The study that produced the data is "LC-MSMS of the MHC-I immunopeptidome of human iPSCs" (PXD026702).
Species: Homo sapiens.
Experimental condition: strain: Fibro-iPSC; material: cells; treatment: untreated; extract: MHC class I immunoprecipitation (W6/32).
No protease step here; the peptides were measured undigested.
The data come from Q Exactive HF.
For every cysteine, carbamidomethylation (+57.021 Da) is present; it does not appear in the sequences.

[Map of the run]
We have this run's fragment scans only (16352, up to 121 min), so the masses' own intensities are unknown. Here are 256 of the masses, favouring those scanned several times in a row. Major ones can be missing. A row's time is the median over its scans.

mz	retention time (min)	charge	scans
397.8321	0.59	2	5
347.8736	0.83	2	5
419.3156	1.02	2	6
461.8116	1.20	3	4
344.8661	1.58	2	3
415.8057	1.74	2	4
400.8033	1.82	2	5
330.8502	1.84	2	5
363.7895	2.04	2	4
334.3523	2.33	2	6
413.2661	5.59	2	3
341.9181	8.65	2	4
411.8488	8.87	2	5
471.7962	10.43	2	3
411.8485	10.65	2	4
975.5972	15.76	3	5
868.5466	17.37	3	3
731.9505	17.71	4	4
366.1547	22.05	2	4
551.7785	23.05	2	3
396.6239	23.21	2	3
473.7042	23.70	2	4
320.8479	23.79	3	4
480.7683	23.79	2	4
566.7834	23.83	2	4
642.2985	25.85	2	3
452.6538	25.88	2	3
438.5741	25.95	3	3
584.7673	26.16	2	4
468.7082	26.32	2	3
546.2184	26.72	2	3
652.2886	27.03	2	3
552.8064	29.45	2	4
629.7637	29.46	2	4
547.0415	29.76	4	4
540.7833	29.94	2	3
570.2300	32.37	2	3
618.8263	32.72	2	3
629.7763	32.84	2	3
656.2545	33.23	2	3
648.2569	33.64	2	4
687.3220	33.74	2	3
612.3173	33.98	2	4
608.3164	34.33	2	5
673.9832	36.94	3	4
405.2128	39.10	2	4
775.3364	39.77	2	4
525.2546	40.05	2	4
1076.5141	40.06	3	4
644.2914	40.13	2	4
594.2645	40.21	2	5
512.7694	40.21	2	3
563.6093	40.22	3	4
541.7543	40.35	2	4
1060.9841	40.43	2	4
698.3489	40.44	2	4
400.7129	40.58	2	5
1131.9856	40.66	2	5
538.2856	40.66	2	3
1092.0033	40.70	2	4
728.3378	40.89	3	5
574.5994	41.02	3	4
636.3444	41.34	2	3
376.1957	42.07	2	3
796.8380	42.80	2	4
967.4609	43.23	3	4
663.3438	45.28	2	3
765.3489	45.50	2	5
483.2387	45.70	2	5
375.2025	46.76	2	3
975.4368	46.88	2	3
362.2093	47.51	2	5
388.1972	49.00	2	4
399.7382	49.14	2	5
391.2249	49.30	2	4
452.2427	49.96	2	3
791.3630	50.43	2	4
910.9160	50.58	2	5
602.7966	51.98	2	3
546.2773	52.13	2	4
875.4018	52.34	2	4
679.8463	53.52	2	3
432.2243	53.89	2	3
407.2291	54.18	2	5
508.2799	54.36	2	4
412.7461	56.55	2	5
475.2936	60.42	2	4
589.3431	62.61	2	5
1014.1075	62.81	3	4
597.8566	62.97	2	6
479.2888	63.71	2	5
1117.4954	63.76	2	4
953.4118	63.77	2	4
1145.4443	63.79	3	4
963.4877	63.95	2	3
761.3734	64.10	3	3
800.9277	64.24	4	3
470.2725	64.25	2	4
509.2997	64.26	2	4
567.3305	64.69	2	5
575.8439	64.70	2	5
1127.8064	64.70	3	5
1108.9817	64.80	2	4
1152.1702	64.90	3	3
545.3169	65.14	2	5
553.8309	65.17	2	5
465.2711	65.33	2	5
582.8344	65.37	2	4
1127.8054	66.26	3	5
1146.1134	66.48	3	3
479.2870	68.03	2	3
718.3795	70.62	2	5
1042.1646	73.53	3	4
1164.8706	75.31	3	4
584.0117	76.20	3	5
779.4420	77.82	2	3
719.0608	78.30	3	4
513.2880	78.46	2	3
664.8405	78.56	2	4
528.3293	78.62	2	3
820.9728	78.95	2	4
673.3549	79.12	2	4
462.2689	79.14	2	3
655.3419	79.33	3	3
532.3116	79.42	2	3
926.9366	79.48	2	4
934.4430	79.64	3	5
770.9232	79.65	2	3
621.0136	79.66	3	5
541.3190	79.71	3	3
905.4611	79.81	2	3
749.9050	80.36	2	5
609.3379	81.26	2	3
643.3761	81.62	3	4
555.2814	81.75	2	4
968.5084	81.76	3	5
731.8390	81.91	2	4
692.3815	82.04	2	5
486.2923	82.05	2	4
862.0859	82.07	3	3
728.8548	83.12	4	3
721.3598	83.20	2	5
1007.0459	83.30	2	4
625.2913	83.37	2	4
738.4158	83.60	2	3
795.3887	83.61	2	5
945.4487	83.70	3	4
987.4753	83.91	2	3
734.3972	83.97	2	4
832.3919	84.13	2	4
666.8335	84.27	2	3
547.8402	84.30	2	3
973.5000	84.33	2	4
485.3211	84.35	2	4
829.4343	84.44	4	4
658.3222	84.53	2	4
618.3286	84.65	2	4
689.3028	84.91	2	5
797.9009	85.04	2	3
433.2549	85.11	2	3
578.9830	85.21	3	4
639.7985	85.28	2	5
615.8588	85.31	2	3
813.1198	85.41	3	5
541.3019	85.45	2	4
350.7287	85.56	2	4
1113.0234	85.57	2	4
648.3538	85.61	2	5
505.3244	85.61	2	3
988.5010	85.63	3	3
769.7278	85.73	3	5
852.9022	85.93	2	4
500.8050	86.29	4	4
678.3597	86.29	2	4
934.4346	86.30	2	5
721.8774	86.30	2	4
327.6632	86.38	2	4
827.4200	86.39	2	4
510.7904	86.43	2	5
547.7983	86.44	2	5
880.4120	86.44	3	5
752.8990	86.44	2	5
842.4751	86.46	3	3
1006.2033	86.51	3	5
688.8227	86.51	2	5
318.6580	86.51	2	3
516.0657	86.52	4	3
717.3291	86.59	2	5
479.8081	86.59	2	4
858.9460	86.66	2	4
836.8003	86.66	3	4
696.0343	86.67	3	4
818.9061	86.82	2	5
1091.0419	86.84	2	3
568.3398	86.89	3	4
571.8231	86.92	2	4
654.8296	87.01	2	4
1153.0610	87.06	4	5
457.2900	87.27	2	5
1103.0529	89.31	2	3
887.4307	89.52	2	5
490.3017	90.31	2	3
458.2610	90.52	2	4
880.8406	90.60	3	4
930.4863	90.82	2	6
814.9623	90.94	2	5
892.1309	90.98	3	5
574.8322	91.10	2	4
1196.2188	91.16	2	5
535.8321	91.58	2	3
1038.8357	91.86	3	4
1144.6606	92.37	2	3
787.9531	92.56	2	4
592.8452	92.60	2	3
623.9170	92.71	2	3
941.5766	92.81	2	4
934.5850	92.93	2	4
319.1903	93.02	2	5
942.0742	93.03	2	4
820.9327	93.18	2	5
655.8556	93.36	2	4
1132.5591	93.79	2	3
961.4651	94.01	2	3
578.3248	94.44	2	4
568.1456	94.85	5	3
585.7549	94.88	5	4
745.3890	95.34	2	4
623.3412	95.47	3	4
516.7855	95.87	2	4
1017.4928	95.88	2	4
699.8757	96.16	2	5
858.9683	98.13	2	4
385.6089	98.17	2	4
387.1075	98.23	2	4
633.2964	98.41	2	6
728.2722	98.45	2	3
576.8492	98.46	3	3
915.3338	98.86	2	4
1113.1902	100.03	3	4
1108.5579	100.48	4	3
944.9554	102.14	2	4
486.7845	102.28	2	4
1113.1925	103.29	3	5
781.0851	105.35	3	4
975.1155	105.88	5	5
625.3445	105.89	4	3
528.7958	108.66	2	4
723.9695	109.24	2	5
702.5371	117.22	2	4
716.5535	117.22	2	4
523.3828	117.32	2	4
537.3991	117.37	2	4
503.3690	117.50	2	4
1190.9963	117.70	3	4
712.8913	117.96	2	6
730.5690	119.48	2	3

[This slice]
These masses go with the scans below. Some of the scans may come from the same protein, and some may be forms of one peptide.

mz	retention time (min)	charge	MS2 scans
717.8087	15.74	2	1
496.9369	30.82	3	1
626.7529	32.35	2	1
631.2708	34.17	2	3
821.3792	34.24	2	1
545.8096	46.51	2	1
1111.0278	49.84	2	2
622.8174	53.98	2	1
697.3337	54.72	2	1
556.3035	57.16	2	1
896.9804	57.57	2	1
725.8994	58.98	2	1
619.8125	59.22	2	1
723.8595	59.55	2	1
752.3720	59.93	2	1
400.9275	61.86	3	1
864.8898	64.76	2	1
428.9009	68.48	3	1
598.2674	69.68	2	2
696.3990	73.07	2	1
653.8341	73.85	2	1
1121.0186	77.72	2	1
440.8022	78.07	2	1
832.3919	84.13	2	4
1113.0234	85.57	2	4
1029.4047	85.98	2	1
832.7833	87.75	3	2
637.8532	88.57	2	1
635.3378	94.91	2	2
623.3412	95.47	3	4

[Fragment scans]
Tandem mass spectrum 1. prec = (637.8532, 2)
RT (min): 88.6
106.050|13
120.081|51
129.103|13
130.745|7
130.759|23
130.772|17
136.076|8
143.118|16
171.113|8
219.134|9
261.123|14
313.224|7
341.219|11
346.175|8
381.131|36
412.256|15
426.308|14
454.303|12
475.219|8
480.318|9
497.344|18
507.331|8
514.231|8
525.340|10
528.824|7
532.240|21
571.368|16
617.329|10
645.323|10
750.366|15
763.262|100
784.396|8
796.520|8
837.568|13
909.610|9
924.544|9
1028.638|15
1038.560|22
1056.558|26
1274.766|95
Identified fragments:
- 106.050: y1+ +S
- 219.134: y2+ +I
- 750.366: y7+
- 171.113: b2+ +LG
- 341.219: b4+ +LG
- 454.303: b5+ +L
- 525.340: b6+ +A
- 507.331: b6-H2O+
- 1038.560: b11-H2O+
- 143.118: a2+
- 313.224: a4+
- 426.308: a5+
- 497.344: a6+
- 346.175: internal PFT
- 475.219: internal PFTE
- 532.240: internal PFTEG
- 645.323: internal PFTEGI
- 120.081: imm F
Interpretation: LGLGLAPFTEGIS
Chance of being right: 99%
Source protein: Apolipoprotein L2 (APOL2, Q9BQE5)

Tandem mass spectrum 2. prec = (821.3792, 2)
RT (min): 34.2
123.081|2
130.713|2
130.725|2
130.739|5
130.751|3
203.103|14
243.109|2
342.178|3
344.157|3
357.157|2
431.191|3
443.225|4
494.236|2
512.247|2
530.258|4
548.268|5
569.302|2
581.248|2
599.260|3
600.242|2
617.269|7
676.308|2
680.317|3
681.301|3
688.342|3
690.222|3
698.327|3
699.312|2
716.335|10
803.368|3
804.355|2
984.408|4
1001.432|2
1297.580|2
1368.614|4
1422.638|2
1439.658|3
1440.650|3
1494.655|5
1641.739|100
Identified fragments:
- 203.103: y2+ +PS
- 1001.432: b8+
- 1297.580: b11+ +PAQ
- 1368.614: b12+ +A
- 1439.658: b13+ +A
- 984.408: b8-NH3+
- 1422.638: b13-NH3+
- 1641.739: p+
- 1440.650: b13+ 13C
Interpretation: QYIQDHDTPAQAAPS
Chance of being right: 90%
Source protein: HCLS1-binding protein 3 (HS1BP3, Q53T59)

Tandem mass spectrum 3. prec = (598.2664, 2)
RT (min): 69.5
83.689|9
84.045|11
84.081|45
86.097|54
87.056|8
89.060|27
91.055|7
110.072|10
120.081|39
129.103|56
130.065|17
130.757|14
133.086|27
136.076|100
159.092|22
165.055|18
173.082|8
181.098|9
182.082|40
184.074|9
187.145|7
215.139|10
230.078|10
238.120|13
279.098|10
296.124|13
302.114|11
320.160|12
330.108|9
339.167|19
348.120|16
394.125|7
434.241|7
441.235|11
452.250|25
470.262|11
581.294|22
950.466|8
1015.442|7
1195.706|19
Identified fragments:
- 182.082: y1+ +Y
- 296.124: y2+ +N
- 470.262: b5+
- 279.098: y2-NH3+
- 394.125: y3-NH3+
- 238.120: b3-H2O+
- 339.167: b4-H2O+
- 452.250: b5-H2O+
- 581.294: b6-H2O+
- 187.145: internal TL-CO
- 215.139: internal TL
- 230.078: internal DN
- 302.114: internal WD
- 441.235: internal PTLE
- 84.045: imm E-H2O
- 86.097: imm L/I
- 87.056: imm N
- 136.076: imm Y
- 159.092: imm W
Interpretation: TGPTLEWDNY
Chance of being right: 90%
Source protein: RANBP2-like and GRIP domain-containing protein 1 (RGPD1, P0DJD0) (or a close relative)

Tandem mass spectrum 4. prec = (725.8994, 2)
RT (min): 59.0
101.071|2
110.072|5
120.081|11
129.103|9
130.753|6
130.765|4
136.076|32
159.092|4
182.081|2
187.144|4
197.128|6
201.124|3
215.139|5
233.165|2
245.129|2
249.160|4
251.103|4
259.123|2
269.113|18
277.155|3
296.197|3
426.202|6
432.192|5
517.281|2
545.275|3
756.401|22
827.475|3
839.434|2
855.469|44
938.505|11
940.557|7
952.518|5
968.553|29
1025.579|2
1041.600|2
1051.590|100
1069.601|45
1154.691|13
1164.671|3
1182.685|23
Identified fragments:
- 269.113: y2+ +YS
- 756.401: b8+
- 855.469: b9+ +V
- 968.553: b10+ +I
- 1069.601: b11+ +T
- 1182.685: b12+ +I
- 251.103: y2-H2O+
- 1051.590: b11-H2O+
- 1164.671: b12-H2O+
- 827.475: a9+
- 940.557: a10+
- 1041.600: a11+
- 1154.691: a12+
- 187.144: internal IT-CO
- 197.128: internal IT-H2O
- 215.139: internal IT
- 249.160: internal IY-CO
- 277.155: internal IY
- 136.076: imm Y
Interpretation: LVRGGGSEVITIYS
Chance of being right: 90%
Source protein: Solute carrier family 12 member 6 (SLC12A6, Q9UHW9)

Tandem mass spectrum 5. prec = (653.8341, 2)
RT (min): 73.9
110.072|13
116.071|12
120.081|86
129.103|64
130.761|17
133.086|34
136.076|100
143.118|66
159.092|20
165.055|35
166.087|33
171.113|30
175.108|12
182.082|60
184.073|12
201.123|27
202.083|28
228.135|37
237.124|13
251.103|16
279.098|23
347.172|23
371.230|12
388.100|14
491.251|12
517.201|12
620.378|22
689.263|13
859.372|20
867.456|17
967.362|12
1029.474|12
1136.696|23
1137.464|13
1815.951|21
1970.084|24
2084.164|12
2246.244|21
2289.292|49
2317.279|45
Identified fragments:
- 175.108: y2+ +VG
- 620.378: y6+
- 202.083: b2+ +NS
- 184.073: b2-H2O+
- 120.081: imm F
Interpretation: NSGADEIGKLFVG
Chance of being right: 90%
Source protein: DAZ-associated protein 1 (DAZAP1, Q96EP5)

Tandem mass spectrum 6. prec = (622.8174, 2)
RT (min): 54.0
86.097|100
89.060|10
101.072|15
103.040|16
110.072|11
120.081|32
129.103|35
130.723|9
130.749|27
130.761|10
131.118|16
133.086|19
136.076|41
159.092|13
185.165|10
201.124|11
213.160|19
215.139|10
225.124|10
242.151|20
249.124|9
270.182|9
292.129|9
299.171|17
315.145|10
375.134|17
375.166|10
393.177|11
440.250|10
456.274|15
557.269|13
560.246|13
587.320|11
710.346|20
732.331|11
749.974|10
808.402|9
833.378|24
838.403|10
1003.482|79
Identified fragments:
- 560.246: y4+
- 732.331: y6+ +TA
- 833.378: y7+ +T
- 1003.482: y9+ +GL
- 242.151: b2+ +IQ
- 299.171: b3+ +G
- 557.269: y10-H2O++
- 225.124: b2-NH3+
- 215.139: internal LT
- 86.097: imm L/I
- 101.072: imm Q
- 110.072: imm H
- 120.081: imm F
Interpretation: IQGLTTAHEQF
Chance of being right: 99%
Source protein: Alpha-actinin-1 (ACTN1, P12814)

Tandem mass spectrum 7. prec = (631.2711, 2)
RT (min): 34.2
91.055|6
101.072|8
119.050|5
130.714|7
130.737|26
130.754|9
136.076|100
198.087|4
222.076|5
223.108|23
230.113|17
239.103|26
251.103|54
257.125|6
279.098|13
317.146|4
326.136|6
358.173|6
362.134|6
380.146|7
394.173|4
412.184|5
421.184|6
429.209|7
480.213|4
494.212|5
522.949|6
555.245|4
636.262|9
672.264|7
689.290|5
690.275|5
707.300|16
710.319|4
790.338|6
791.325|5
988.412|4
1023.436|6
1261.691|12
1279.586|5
Identified fragments:
- 239.103: y2+ +YG
- 326.136: y3+ +S
- 555.245: y5+ +TQ
- 279.098: b2+ +DY
- 380.146: b3+ +T
- 636.262: b5+ +QQ
- 707.300: b6+ +A
- 1023.436: b9+ +TQS
- 362.134: b3-H2O+
- 689.290: b6-H2O+
- 690.275: b6-NH3+
- 790.338: b7-H2O+
- 791.325: b7-NH3+
- 251.103: a2+
- 230.113: internal TQ
- 257.125: internal QQ
- 317.146: internal TQS
- 358.173: internal TQQ
- 429.209: internal TQQA
- 480.213: internal TQSY
- 101.072: imm Q
- 136.076: imm Y
Interpretation: DYTQQATQSYG
Chance of being right: 99%
Source protein: RNA-binding protein FUS (FUS, P35637)

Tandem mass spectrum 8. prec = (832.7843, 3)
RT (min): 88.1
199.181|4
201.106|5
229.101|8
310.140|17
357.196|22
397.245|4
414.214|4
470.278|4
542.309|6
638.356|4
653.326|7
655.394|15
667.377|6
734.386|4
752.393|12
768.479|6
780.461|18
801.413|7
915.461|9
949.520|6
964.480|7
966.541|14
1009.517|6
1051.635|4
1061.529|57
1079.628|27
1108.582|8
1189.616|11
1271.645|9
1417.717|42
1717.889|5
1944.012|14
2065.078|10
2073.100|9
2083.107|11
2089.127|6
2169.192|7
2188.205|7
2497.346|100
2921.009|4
Identified fragments:
- 310.140: y2+ +YQ
- 638.356: y5+ +TKV
- 801.413: y6+ +Y
- 964.480: y7+ +Y
- 1061.529: y8+ +P
- 1189.616: y9+ +K
- 1417.717: y11+ +PM
- 1944.012: y15+
- 667.377: b6+
- 780.461: b7+ +I
- 966.541: b8+ +W
- 1079.628: b9+ +I
- 949.520: b8-NH3+
- 2169.192: b18-H2O+
- 1051.635: a9+
- 201.106: internal PM-CO
- 229.101: internal PM
- 357.196: internal PMK
- 414.214: internal NIW
- 470.278: internal IPMK
- 542.309: internal KNIW
- 653.326: internal PYYTK
- 752.393: internal PYYTKV
Interpretation: [Gln->pyro-Glu]-QSIIKNIWIPMKPYYTKVYQ
Chance of being right: 99%
Source protein: ATP synthase F(0) complex subunit j, mitochondrial (ATP5MJ, P56378)

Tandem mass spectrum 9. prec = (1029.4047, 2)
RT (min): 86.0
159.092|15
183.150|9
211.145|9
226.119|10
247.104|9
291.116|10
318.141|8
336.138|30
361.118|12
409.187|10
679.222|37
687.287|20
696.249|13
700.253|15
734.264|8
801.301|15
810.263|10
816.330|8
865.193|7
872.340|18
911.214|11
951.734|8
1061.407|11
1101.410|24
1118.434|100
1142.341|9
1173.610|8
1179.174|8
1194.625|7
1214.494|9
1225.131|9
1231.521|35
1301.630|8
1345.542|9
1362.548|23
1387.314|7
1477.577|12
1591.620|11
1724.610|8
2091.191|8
Identified fragments:
- 247.104: y3+ +GGN
- 318.141: y4+ +A
- 687.287: y7+ +HMT
- 816.330: y8+ +E
- 1061.407: y10+ +NM
- 1118.434: y11+ +G
- 1231.521: y12+ +I
- 1362.548: y13+ +M
- 1477.577: y14+ +D
- 1591.620: y15+ +N
- 336.138: b3+ +FGM
- 696.249: b6+ +MND
- 1101.410: y11-NH3+
- 1214.494: y12-NH3+
- 1345.542: y13-NH3+
- 679.222: b6-NH3+
- 810.263: b7-NH3+
- 361.118: internal MND
Interpretation: FGMMNDMIGNMEHMTAGGN
Chance of being right: 99%
Source protein: Myeloid leukemia factor 2 (MLF2, Q15773)

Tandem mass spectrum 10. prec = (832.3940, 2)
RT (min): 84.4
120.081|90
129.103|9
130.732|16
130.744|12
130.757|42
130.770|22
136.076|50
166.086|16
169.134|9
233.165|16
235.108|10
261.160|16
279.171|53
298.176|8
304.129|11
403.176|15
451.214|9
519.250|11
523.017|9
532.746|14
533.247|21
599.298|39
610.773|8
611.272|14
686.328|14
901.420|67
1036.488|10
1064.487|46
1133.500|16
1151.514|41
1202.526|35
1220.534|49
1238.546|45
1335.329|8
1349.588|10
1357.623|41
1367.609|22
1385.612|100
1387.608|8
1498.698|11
Identified fragments:
- 166.086: y1+ +F
- 279.171: y2+ +L
- 403.176: b3+ +MRD
- 599.298: b5+ +PV
- 686.328: b6+ +S
- 901.420: b8+ +SQ
- 451.214: b8++
- 1064.487: b9+ +Y
- 532.746: b9++
- 1151.514: b10+ +S
- 1238.546: b11+ +S
- 1385.612: b12+ +F
- 1498.698: b13+ +L
- 261.160: y2-H2O+
- 1133.500: b10-H2O+
- 1220.534: b11-H2O+
- 610.773: b11-H2O++
- 1367.609: b12-H2O+
- 1036.488: a9+
- 1357.623: a12+
- 235.108: internal SF
- 120.081: imm F
- 136.076: imm Y
Interpretation: MRDPVSSQYSSFLF
Chance of being right: 99%
Source protein: Protein AF1q (MLLT11, Q13015)

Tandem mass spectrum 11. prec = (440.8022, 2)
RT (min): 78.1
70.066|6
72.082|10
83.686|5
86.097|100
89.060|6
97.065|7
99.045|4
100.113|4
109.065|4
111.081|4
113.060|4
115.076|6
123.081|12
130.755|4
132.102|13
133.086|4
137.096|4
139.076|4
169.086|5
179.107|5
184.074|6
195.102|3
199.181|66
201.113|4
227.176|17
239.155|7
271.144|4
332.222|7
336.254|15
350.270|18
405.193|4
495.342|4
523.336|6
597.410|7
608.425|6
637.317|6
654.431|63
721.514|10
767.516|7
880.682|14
Identified fragments:
- 132.102: y1+ +L
- 597.410: y5+
- 654.431: y6+ +G
- 767.516: y7+ +L
- 227.176: b2+ +LL
- 199.181: a2+
- 70.066: imm P
- 72.082: imm V
- 86.097: imm L/I
Interpretation: LLGPRLVL
Chance of being right: 95%
Source protein: Transmembrane emp24 domain-containing protein 10 (TMED10, P49755)

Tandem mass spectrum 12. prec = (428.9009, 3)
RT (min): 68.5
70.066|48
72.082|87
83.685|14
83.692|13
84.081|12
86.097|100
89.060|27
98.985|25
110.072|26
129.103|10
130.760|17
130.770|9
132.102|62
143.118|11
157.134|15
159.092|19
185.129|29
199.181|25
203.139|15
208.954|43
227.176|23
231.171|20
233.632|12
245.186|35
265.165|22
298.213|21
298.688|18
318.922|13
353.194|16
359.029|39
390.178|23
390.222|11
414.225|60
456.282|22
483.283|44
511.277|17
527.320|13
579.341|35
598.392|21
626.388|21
Identified fragments:
- 390.178: y3+ +HSF
- 414.225: b3+ +WRA
- 511.277: b4+ +P
- 483.283: a4+
- 70.066: imm P
- 86.097: imm L/I
- 110.072: imm H
- 159.092: imm W
Interpretation: WRAPIASIHSF
Chance of being right: 85%
Source protein: Protein AF1q (MLLT11, Q13015)

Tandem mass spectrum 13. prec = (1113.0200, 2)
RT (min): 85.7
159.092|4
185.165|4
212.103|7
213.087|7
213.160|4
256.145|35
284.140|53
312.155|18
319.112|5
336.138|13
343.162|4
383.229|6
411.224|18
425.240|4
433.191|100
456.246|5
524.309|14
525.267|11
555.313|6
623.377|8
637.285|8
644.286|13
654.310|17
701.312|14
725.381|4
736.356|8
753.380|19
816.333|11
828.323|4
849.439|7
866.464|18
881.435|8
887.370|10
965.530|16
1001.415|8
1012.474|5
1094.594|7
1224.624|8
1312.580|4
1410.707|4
Identified fragments:
- 336.138: y2+ +WM
- 433.191: y3+ +P
- 644.286: y5+ +PN
- 701.312: y6+ +G
- 816.333: y7+ +D
- 887.370: y8+ +A
- 1001.415: y9+ +N
- 213.160: b2+ +LV
- 425.240: b4+ +PD
- 524.309: b5+ +V
- 623.377: b6+ +V
- 866.464: b8+ +NE
- 965.530: b9+ +V
- 1224.624: b11+ +QM
- 849.439: b8-NH3+
- 185.165: a2+
- 212.103: internal PN
- 213.087: internal PD
- 256.145: internal PW-CO
- 284.140: internal PW
- 312.155: internal VPD
- 343.162: internal VNE
- 411.224: internal VPDV
- 525.267: internal PDVVN
- 654.310: internal PDVVNE
- 159.092: imm W
Interpretation: LVPDVVNEVQMNADGPNPWM
Chance of being right: 99%
Source protein: U3 small nucleolar RNA-associated protein 14 homolog A (UTP14A, Q9BVJ6)

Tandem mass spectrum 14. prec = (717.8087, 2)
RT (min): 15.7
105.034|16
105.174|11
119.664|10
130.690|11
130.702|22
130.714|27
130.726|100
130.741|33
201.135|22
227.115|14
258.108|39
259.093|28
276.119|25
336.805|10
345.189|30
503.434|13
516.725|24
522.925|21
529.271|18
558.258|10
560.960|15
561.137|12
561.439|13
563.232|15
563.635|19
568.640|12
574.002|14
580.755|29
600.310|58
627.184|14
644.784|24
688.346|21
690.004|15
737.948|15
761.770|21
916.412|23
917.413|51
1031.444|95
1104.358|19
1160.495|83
Identified fragments:
- 276.119: y2+ +QE
- 345.189: b3+ +SRT
- 529.271: b5+ +PS
- 600.310: b6+ +A
- 916.412: b9+ +SND
- 1031.444: b10+ +D
- 258.108: y2-H2O+
- 259.093: y2-NH3+
- 227.115: b2-NH3+
Interpretation: SRTPSASNDDQQE
Chance of being right: 98%
Source protein: Small glutamine-rich tetratricopeptide repeat-containing protein alpha (SGTA, O43765)

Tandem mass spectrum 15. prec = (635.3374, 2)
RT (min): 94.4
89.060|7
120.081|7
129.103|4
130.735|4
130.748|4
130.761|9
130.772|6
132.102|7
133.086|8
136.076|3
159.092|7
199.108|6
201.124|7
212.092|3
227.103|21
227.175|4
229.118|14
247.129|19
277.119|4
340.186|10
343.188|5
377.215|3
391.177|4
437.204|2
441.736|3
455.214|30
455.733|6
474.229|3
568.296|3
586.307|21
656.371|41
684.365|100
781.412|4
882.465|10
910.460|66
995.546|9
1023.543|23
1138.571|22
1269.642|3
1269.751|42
Identified fragments:
- 132.102: y1+ +L
- 247.129: y2+ +D
- 586.307: y5+ +PEL
- 343.188: b2+ +WR
- 474.229: b3+ +M
- 684.365: b5+ +PI
- 781.412: b6+ +P
- 910.460: b7+ +E
- 455.733: b7++
- 1023.543: b8+ +L
- 1138.571: b9+ +D
- 229.118: y2-H2O+
- 568.296: y5-H2O+
- 656.371: a5+
- 882.465: a7+
- 995.546: a8+
- 199.108: internal PE-CO
- 227.103: internal PE
- 340.186: internal IPE
- 455.214: internal PELD
- 159.092: imm W
Interpretation: WRMPIPELDL
Chance of being right: 99%
Source protein: Protein AF1q (MLLT11, Q13015)

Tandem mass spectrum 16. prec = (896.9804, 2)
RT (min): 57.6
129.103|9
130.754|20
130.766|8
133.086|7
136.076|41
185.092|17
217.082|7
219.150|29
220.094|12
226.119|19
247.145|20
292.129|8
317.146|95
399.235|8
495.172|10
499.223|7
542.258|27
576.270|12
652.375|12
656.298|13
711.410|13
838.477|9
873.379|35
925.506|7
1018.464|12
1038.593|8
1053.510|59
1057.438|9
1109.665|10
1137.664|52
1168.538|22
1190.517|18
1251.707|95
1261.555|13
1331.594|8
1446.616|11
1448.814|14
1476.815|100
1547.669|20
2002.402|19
Identified fragments:
- 220.094: y2+ +SN
- 317.146: y3+ +P
- 542.258: y5+ +PQ
- 656.298: y6+ +N
- 399.235: b3+ +RIE
- 652.375: b6+ +PGV
- 838.477: b8+ +SV
- 925.506: b9+ +S
- 1038.593: b10+ +L
- 1137.664: b11+ +V
- 1251.707: b12+ +N
- 1476.815: b14+ +PQ
- 1109.665: a11+
- 1448.814: a14+
- 185.092: internal PS
- 226.119: internal PQ
Interpretation: RIEPGVSVSLVNPQPSN
Chance of being right: 99%
Source protein: Leucine--tRNA ligase, cytoplasmic (LARS1, Q9P2J5)

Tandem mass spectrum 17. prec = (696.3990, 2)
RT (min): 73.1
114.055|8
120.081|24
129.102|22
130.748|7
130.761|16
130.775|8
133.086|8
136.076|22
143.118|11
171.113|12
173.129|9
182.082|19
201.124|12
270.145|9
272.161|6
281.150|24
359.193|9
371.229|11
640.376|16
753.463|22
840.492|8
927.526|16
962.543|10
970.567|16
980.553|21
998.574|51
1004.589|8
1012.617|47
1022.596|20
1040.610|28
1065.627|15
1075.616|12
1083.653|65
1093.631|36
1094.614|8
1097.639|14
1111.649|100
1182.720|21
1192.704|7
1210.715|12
Identified fragments:
- 182.082: y1+ +Y
- 281.150: y2+ +V
- 1093.631: y10+
- 114.055: b1+ +[Acetyl]-A
- 640.376: b6+
- 753.463: b7+ +L
- 840.492: b8+ +S
- 927.526: b9+ +S
- 1040.610: b10+ +L
- 1111.649: b11+ +A
- 1210.715: b12+ +V
- 1075.616: y10-H2O+
- 1022.596: b10-H2O+
- 1094.614: b11-NH3+
- 1192.704: b12-H2O+
- 1012.617: a10+
- 1083.653: a11+
- 1182.720: a12+
- 143.118: internal AV-CO
- 171.113: internal AV
- 173.129: internal LS-CO
- 201.124: internal LS
- 272.161: internal SLA
- 359.193: internal SSLA
- 371.229: internal SLAV
- 136.076: imm Y
Interpretation: [Acetyl]-AGKKNVLSSLAVY
Chance of being right: 90%
Competing matches: AGK[Acetyl]KNVLSSLAVY (prob. 5%)
Source protein: SAP30-binding protein (SAP30BP, Q9UHR5)

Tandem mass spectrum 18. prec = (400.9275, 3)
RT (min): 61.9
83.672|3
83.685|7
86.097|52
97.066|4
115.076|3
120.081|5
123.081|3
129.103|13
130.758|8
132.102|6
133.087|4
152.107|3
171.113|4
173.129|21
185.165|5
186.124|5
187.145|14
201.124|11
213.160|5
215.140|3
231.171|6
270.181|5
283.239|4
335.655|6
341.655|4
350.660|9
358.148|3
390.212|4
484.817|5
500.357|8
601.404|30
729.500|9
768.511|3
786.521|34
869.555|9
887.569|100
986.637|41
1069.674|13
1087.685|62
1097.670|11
Identified fragments:
- 132.102: y1+ +L
- 500.357: y4+ +VRL
- 601.404: y5+ +T
- 729.500: y6+ +K
- 786.521: y7+ +G
- 887.569: y8+ +T
- 986.637: y9+ +V
- 1087.685: y10+ +T
- 215.140: b2+ +LT
- 1069.674: b10+
- 768.511: y7-H2O+
- 869.555: y8-H2O+
- 484.817: y9-H2O++
- 187.145: a2+
- 173.129: internal TV-CO
- 186.124: internal GK
- 201.124: internal TV
- 86.097: imm L/I
Interpretation: LTVTGKTVRLL
Chance of being right: 99%
Source protein: DNA replication licensing factor MCM4 (MCM4, P33991)

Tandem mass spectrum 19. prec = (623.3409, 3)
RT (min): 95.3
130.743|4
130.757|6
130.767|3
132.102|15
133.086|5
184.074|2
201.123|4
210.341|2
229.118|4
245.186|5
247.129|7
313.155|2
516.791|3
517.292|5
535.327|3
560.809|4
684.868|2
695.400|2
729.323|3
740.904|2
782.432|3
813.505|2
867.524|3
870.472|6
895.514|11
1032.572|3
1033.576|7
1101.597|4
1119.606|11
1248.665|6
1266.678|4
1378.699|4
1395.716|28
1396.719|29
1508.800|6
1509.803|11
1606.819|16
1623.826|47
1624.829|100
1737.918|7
Identified fragments:
- 132.102: y1+ +L
- 245.186: y2+ +L
- 695.400: b6+
- 782.432: b7+ +S
- 895.514: b8+ +I
- 1032.572: b9+ +H
- 516.791: b9++
- 1119.606: b10+ +S
- 1266.678: b11+ +F
- 1395.716: b12+ +E
- 1508.800: b13+ +L
- 1623.826: b14+ +D
- 1101.597: b10-H2O+
- 1248.665: b11-H2O+
- 1378.699: b12-NH3+
- 867.524: a8+
- 201.123: internal SI
- 229.118: internal LD
- 1396.719: b12+ 13C
- 1509.803: b13+ 13C
Interpretation: WRAPIASIHSFELDLL
Chance of being right: 99%
Source protein: Protein AF1q (MLLT11, Q13015)

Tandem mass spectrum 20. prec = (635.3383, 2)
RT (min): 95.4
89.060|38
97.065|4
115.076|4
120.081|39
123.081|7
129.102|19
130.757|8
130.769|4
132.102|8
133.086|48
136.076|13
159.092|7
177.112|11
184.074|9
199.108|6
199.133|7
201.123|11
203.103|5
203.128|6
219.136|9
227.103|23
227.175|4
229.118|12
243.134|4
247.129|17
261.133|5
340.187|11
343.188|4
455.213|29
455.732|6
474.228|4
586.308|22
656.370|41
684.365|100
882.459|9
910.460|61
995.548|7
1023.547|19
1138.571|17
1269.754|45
The same precursor as scan 15. Shared peaks include that scan's b5+, b7+, b7++, b8+, b9+, y1+, y2+ and y5+.
Identified fragments:
- 132.102: y1+ +L
- 247.129: y2+ +D
- 586.308: y5+ +PEL
- 343.188: b2+ +WR
- 474.228: b3+ +M
- 684.365: b5+ +PI
- 910.460: b7+ +PE
- 455.732: b7++
- 1023.547: b8+ +L
- 1138.571: b9+ +D
- 229.118: y2-H2O+
- 656.370: a5+
- 882.459: a7+
- 995.548: a8+
- 340.187: internal IPE
- 455.213: internal PELD
- 159.092: imm W
Interpretation: WRMPIPELDL
Chance of being right: 99%
Source protein: Protein AF1q (MLLT11, Q13015)

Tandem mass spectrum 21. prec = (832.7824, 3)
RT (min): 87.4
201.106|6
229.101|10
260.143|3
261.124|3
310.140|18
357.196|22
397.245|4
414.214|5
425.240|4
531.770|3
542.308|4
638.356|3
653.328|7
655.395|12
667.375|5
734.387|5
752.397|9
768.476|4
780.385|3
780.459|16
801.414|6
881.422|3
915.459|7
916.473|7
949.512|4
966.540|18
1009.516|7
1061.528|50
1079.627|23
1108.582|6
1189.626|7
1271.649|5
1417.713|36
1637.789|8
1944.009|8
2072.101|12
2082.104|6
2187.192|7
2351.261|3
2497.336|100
The same precursor as scan 8. The peaks in common include that scan's b9+, y2+, y5+, y6+, y8+, y9+, y11+ and y15+.
Identified fragments:
- 310.140: y2+ +YQ
- 638.356: y5+ +TKV
- 801.414: y6+ +Y
- 1061.528: y8+ +PY
- 1189.626: y9+ +K
- 1417.713: y11+ +PM
- 1944.009: y15+
- 2072.101: y16+ +K
- 425.240: b4+
- 667.375: b6+ +KN
- 780.459: b7+ +I
- 966.540: b8+ +W
- 1079.627: b9+ +I
- 2187.192: b18+
- 949.512: b8-NH3+
- 397.245: a4+
- 201.106: internal PM-CO
- 229.101: internal PM
- 260.143: internal MK
- 261.124: internal PY
- 357.196: internal PMK
- 414.214: internal NIW
- 542.308: internal KNIW
- 653.328: internal PYYTK
- 752.397: internal PYYTKV
Interpretation: [Gln->pyro-Glu]-QSIIKNIWIPMKPYYTKVYQ
Chance of being right: 99%
Source protein: ATP synthase F(0) complex subunit j, mitochondrial (ATP5MJ, P56378)

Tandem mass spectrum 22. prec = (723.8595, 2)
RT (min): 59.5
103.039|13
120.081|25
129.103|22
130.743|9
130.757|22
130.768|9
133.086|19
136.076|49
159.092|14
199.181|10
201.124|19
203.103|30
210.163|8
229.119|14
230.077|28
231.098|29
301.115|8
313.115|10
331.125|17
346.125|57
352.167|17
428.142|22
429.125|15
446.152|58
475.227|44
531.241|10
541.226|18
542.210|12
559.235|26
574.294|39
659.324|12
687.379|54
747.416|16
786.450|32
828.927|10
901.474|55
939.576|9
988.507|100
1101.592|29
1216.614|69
Identified fragments:
- 475.227: y4+
- 574.294: y5+ +V
- 687.379: y6+ +L
- 786.450: y7+ +V
- 901.474: y8+ +D
- 988.507: y9+ +S
- 1101.592: y10+ +L
- 1216.614: y11+ +D
- 231.098: b2+ +TE
- 346.125: b3+ +D
- 301.115: y3-H2O+
- 203.103: a2+
- 201.124: internal LS
- 229.119: internal DL
Interpretation: TEDLSDVLVRQGD
Chance of being right: 99%
Source protein: Condensin complex subunit 2 (NCAPH, Q15003)

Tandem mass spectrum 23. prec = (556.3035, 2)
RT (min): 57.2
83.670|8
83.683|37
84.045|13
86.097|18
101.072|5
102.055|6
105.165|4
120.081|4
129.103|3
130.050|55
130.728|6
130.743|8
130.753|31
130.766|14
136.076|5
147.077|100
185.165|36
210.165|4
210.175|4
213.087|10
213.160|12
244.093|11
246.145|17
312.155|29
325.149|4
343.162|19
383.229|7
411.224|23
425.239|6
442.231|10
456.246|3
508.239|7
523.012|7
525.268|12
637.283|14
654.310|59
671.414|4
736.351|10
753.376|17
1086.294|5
Identified fragments:
- 147.077: y1+ +Q
- 246.145: y2+ +V
- 213.160: b2+ +LV
- 425.239: b4+ +PD
- 130.050: y1-NH3+
- 185.165: a2+
- 312.155: internal VPD
- 325.149: internal VNE-H2O
- 343.162: internal VNE
- 411.224: internal VPDV
- 442.231: internal VVNE
- 525.268: internal PDVVN
- 654.310: internal PDVVNE
- 84.045: imm E-H2O
- 86.097: imm L/I
- 101.072: imm Q
- 102.055: imm E
Interpretation: LVPDVVNEVQ
Chance of being right: 90%
Source protein: U3 small nucleolar RNA-associated protein 14 homolog A (UTP14A, Q9BVJ6)

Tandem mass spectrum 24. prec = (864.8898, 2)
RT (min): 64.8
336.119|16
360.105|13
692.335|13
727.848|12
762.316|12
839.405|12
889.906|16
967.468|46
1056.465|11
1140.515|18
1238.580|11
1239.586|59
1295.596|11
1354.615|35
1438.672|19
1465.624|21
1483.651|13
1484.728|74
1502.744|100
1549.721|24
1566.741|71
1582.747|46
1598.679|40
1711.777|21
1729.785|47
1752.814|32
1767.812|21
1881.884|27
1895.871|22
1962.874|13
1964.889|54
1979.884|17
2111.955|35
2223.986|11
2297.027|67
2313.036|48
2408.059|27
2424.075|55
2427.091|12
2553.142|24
Identified fragments:
- 762.316: y7+
- 336.119: b3+ +GYD
- 692.335: b6+ +VTR
- 839.405: b7+ +F
- 967.468: b8+ +Q
- 1238.580: b11+ +GDV
- 1465.624: b13-NH3+
Interpretation: GYDVTRFQGDVDEDL
Chance of being right: 90%
Source protein: E3 ubiquitin-protein ligase NRDP1 (RNF41, Q9H4P4)

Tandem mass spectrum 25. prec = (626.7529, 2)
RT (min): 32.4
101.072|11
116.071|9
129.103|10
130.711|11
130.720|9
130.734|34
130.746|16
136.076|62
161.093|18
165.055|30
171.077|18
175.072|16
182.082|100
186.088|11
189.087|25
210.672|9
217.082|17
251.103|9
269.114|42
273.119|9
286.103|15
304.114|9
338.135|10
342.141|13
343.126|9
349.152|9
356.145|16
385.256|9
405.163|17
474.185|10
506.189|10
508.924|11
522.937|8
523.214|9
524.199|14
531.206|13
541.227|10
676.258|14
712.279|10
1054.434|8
Identified fragments:
- 182.082: y1+ +Y
- 269.114: y2+ +S
- 356.145: y3+ +S
- 541.227: y5+ +GQ
- 189.087: b2+ +ST
- 304.114: b3+ +D
- 405.163: b4+ +T
- 712.279: b7+ +SGY
- 251.103: y2-H2O+
- 338.135: y3-H2O+
- 523.214: y5-H2O+
- 524.199: y5-NH3+
- 171.077: b2-H2O+
- 286.103: b3-H2O+
- 474.185: b5-H2O+
- 531.206: b6-H2O+
- 161.093: a2+
- 175.072: internal SS
- 186.088: internal GQ
- 217.082: internal TD
- 273.119: internal GQS
- 349.152: internal YGQ
- 101.072: imm Q
- 136.076: imm Y
Interpretation: STDTSGYGQSSY
Chance of being right: 99%
Source protein: RNA-binding protein FUS (FUS, P35637)

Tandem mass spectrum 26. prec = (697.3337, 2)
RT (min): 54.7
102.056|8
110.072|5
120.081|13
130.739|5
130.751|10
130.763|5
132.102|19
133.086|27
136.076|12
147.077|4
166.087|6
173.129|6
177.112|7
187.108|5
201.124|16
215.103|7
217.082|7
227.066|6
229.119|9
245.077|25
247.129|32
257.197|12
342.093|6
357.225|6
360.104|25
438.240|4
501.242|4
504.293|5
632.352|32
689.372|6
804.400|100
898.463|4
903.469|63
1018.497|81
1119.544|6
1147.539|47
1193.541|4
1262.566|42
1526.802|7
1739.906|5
Compared with scan 24, this peptide measures about 335.11 Da lighter. Moved by the same mass: that scan's b6+ to 357.225 (b3+ here), b7+ to 504.293 (b4+ here), b8+ to 632.352 (b5+ here), b11+ to 903.469 (b8+ here).
Identified fragments:
- 132.102: y1+ +L
- 247.129: y2+ +D
- 1193.541: y10+
- 201.124: b2+ +VT
- 357.225: b3+ +R
- 504.293: b4+ +F
- 632.352: b5+ +Q
- 689.372: b6+ +G
- 804.400: b7+ +D
- 903.469: b8+ +V
- 1018.497: b9+ +D
- 1147.539: b10+ +E
- 1262.566: b11+ +D
- 229.119: y2-H2O+
- 501.242: b9-NH3++
- 173.129: a2+
- 1119.544: a10+
- 187.108: internal DV-CO
- 215.103: internal DV
- 217.082: internal DE-CO
- 227.066: internal DE-H2O
- 245.077: internal DE
- 342.093: internal DED-H2O
- 360.104: internal DED
- 102.056: imm E
- 120.081: imm F
Interpretation: VTRFQGDVDEDL
Chance of being right: 99%
Source protein: E3 ubiquitin-protein ligase NRDP1 (RNF41, Q9H4P4)

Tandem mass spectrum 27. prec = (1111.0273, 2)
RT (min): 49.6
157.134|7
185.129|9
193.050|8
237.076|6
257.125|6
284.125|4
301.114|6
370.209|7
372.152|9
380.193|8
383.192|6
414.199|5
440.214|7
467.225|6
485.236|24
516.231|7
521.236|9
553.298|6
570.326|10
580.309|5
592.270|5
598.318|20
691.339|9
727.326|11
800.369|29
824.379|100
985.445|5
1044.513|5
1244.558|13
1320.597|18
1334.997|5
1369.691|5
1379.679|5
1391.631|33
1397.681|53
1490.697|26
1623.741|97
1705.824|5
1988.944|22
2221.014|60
Identified fragments:
- 516.231: y5+
- 727.326: y8+ +PGG
- 824.379: y9+ +P
- 1244.558: y13+
- 1623.741: y17+
- 185.129: b2+ +AI
- 598.318: b7+
- 1397.681: b15+
- 1705.824: b19+
- 1988.944: b22+ +PDA
- 1044.513: b23++ +V
- 580.309: b7-H2O+
- 1379.679: b15-H2O+
- 157.134: a2+
- 570.326: a7+
- 1369.691: a15+
- 284.125: internal GEP
- 301.114: internal DGGA
- 380.193: internal PGPQ
- 383.192: internal PDAV
- 521.236: internal PPGGPD
Interpretation: AILDGGAPGPQPHGEPPGGPDAVD
Chance of being right: 90%
Source protein: Clathrin light chain A (CLTA, P09496)

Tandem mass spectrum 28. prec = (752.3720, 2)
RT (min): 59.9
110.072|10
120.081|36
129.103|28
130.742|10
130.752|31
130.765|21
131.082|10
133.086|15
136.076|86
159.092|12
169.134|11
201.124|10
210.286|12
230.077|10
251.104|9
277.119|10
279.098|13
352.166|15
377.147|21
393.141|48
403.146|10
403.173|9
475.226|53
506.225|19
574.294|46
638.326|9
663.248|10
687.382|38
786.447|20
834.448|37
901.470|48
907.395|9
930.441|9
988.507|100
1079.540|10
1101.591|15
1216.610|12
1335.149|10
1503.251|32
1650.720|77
Against scan 22, the neutral mass is about 57.02 Da heavier. The peaks in common include that scan's y4+, y5+, y6+, y7+, y8+, y9+, y10+ and y11+. Moved by the same mass: scan 22's b3+ to 403.146 (b4+ here).
Identified fragments:
- 475.226: y4+
- 574.294: y5+ +V
- 687.382: y6+ +L
- 786.447: y7+ +V
- 901.470: y8+ +D
- 988.507: y9+ +S
- 1101.591: y10+ +L
- 1216.610: y11+ +D
- 403.146: b4+
- 930.441: b9+
- 131.082: a2+
Interpretation: GTEDLSDVLVRQGD
Chance of being right: 99%
Source protein: Condensin complex subunit 2 (NCAPH, Q15003)

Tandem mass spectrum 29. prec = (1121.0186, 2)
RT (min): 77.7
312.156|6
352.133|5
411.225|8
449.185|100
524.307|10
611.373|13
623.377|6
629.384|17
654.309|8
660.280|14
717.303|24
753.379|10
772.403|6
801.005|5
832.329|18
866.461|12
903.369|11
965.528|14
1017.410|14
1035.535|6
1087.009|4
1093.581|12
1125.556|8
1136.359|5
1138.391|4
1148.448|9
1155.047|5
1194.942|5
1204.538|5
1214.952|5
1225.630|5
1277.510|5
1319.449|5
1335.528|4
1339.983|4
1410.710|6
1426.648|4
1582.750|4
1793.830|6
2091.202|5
Compared with scan 13, the neutral mass is about 16.00 Da heavier. Shared peaks include scan 13's b5+, b6+, b8+ and b9+. Moved by the same mass: that scan's y2+ to 352.133, y3+ to 449.185, y5+ to 660.280, y6+ to 717.303, y7+ to 832.329.
Identified fragments:
- 352.133: y2+ +WM[Oxidation]
- 449.185: y3+ +P
- 660.280: y5+ +PN
- 717.303: y6+ +G
- 832.329: y7+ +D
- 903.369: y8+ +A
- 1017.410: y9+ +N
- 1148.448: y10+ +M
- 524.307: b5+
- 623.377: b6+ +V
- 866.461: b8+ +NE
- 965.528: b9+ +V
- 1093.581: b10+ +Q
- 312.156: internal VPD
- 411.225: internal VPDV
- 654.309: internal PDVVNE
Interpretation: LVPDVVNEVQMNADGPNPWM[Oxidation]
Chance of being right: 99%
Source protein: U3 small nucleolar RNA-associated protein 14 homolog A (UTP14A, Q9BVJ6)

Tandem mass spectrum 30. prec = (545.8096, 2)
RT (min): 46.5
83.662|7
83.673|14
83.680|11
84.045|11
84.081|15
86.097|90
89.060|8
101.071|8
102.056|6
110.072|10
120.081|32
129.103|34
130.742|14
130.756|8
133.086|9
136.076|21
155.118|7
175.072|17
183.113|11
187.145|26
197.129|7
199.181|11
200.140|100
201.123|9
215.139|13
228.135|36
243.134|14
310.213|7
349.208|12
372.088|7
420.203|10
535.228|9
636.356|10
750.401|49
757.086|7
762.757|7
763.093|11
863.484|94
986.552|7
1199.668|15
Identified fragments:
- 349.208: y3+ +TTK
- 636.356: y6+ +SSI
- 750.401: y7+ +N
- 863.484: y8+ +I
- 228.135: b2+ +NI
- 129.103: y1-H2O+
- 200.140: a2+
- 175.072: internal SS
- 183.113: internal SI-H2O
- 187.145: internal IT-CO
- 197.129: internal IT-H2O
- 201.123: internal SI
- 215.139: internal IT
- 84.081: imm K-NH3
- 86.097: imm L/I
Interpretation: NIINSSITTK
Chance of being right: 90%
Source protein: T-complex protein 1 subunit gamma (CCT3, P49368)

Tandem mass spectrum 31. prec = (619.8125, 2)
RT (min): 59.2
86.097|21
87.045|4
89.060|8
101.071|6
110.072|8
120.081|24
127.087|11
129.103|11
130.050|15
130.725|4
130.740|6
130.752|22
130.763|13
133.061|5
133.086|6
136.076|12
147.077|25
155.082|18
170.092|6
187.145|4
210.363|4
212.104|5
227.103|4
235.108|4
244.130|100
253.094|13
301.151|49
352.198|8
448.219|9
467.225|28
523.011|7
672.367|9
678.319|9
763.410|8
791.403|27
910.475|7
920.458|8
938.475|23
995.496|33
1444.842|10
Identified fragments:
- 147.077: y1+ +Q
- 244.130: y2+ +P
- 301.151: y3+ +G
- 448.219: y4+ +F
- 352.198: b3+ +TLH
- 467.225: b4+ +D
- 678.319: b6+ +PN
- 791.403: b7+ +I
- 938.475: b8+ +F
- 995.496: b9+ +G
- 130.050: y1-NH3+
- 227.103: y2-NH3+
- 920.458: b8-H2O+
- 187.145: a2+
- 763.410: a7+
- 910.475: a8+
- 127.087: internal GP-CO
- 155.082: internal GP
- 212.104: internal PN
- 253.094: internal HD
- 86.097: imm L/I
- 101.071: imm Q
- 110.072: imm H
- 120.081: imm F
Interpretation: TLHDPNIFGPQ
Chance of being right: 99%
Source protein: Ran guanine nucleotide release factor (RANGRF, Q9HD47)

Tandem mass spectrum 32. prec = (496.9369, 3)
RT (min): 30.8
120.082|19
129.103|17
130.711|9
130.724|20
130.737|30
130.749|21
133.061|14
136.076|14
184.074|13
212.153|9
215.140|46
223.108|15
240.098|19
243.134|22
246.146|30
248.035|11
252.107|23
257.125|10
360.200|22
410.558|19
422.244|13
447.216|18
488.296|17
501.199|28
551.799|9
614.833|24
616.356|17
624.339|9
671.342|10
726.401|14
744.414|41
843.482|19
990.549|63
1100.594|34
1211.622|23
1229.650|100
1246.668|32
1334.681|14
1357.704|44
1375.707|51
Identified fragments:
- 360.200: y3+ +GQR
- 488.296: y4+ +K
- 616.356: y5+ +Q
- 744.414: y6+ +Q
- 843.482: y7+ +V
- 422.244: y7++
- 990.549: y8+ +F
- 1246.668: y10+ +QQ
- 1375.707: y11+ +E
- 243.134: b2+ +IE
- 1229.650: y10-NH3+
- 1357.704: y11-H2O+
- 215.140: a2+
- 257.125: internal QQ
- 120.082: imm F
Interpretation: IEQQFVQQKGQR
Chance of being right: 99%
Source protein: Probable E3 ubiquitin-protein ligase DTX2 (DTX2, Q86UW9)

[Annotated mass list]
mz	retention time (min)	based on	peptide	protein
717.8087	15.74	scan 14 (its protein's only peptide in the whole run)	SRTPSASNDDQQE	SGTA (rests on one peptide)
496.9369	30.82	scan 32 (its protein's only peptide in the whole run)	IEQQFVQQKGQR	DTX2 (rests on one peptide)
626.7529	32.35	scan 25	STDTSGYGQSSY	FUS
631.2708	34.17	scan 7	DYTQQATQSYG	FUS
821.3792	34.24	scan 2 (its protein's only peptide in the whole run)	QYIQDHDTPAQAAPS	HS1BP3 (rests on one peptide)
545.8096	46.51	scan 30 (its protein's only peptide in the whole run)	NIINSSITTK	CCT3 (rests on one peptide)
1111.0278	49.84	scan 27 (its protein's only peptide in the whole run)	AILDGGAPGPQPHGEPPGGPDAVD	CLTA (rests on one peptide)
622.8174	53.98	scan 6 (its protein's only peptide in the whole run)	IQGLTTAHEQF	ACTN1 (rests on one peptide)
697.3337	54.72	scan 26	VTRFQGDVDEDL	RNF41
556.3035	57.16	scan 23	LVPDVVNEVQ	UTP14A
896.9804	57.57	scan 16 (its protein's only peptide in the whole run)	RIEPGVSVSLVNPQPSN	LARS1 (rests on one peptide)
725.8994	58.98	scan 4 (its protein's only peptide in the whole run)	LVRGGGSEVITIYS	SLC12A6 (rests on one peptide)
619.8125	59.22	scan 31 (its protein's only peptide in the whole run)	TLHDPNIFGPQ	RANGRF (rests on one peptide)
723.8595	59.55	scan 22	TEDLSDVLVRQGD	NCAPH
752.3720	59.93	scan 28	GTEDLSDVLVRQGD	NCAPH
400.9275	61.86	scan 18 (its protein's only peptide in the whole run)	LTVTGKTVRLL	MCM4 (rests on one peptide)
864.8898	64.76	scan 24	GYDVTRFQGDVDEDL	RNF41
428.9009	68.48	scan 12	WRAPIASIHSF	MLLT11
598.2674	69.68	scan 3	TGPTLEWDNY	RGPD1 (or a close relative)
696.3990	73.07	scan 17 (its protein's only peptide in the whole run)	[Acetyl]-AGKKNVLSSLAVY (site uncertain)	SAP30BP (rests on one peptide)
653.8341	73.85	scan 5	NSGADEIGKLFVG	DAZAP1
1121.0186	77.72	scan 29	LVPDVVNEVQMNADGPNPWM[Oxidation]	UTP14A
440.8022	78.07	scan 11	LLGPRLVL	TMED10
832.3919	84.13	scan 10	MRDPVSSQYSSFLF	MLLT11
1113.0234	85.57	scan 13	LVPDVVNEVQMNADGPNPWM	UTP14A
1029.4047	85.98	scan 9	FGMMNDMIGNMEHMTAGGN	MLF2
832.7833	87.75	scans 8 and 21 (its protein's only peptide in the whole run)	[Gln->pyro-Glu]-QSIIKNIWIPMKPYYTKVYQ	ATP5MJ (rests on one peptide)
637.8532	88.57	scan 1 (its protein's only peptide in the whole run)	LGLGLAPFTEGIS	APOL2 (rests on one peptide)
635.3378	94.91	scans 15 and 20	WRMPIPELDL	MLLT11
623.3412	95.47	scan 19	WRAPIASIHSFELDLL	MLLT11

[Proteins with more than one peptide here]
- Scans 7 and 25: 2 peptides of RNA-binding protein FUS (FUS, P35637). These scans cover residues 5-15 and 44-55 of its 526 residues.
- Scans 10, 12, 15, 19 and 20: 4 peptides of Protein AF1q (MLLT11, Q13015). These scans cover residues 1-24 and 75-90 of its 90 residues.
- Scans 13, 23 and 29: 2 peptides of U3 small nucleolar RNA-associated protein 14 homolog A (UTP14A, Q9BVJ6). These scans cover residues 357-376 of its 771 residues.
- Scans 22 and 28: 2 peptides of Condensin complex subunit 2 (NCAPH, Q15003). These scans cover residues 728-741 of its 741 residues.
- Scans 24 and 26: 2 peptides of E3 ubiquitin-protein ligase NRDP1 (RNF41, Q9H4P4). These scans cover residues 2-16 of its 317 residues.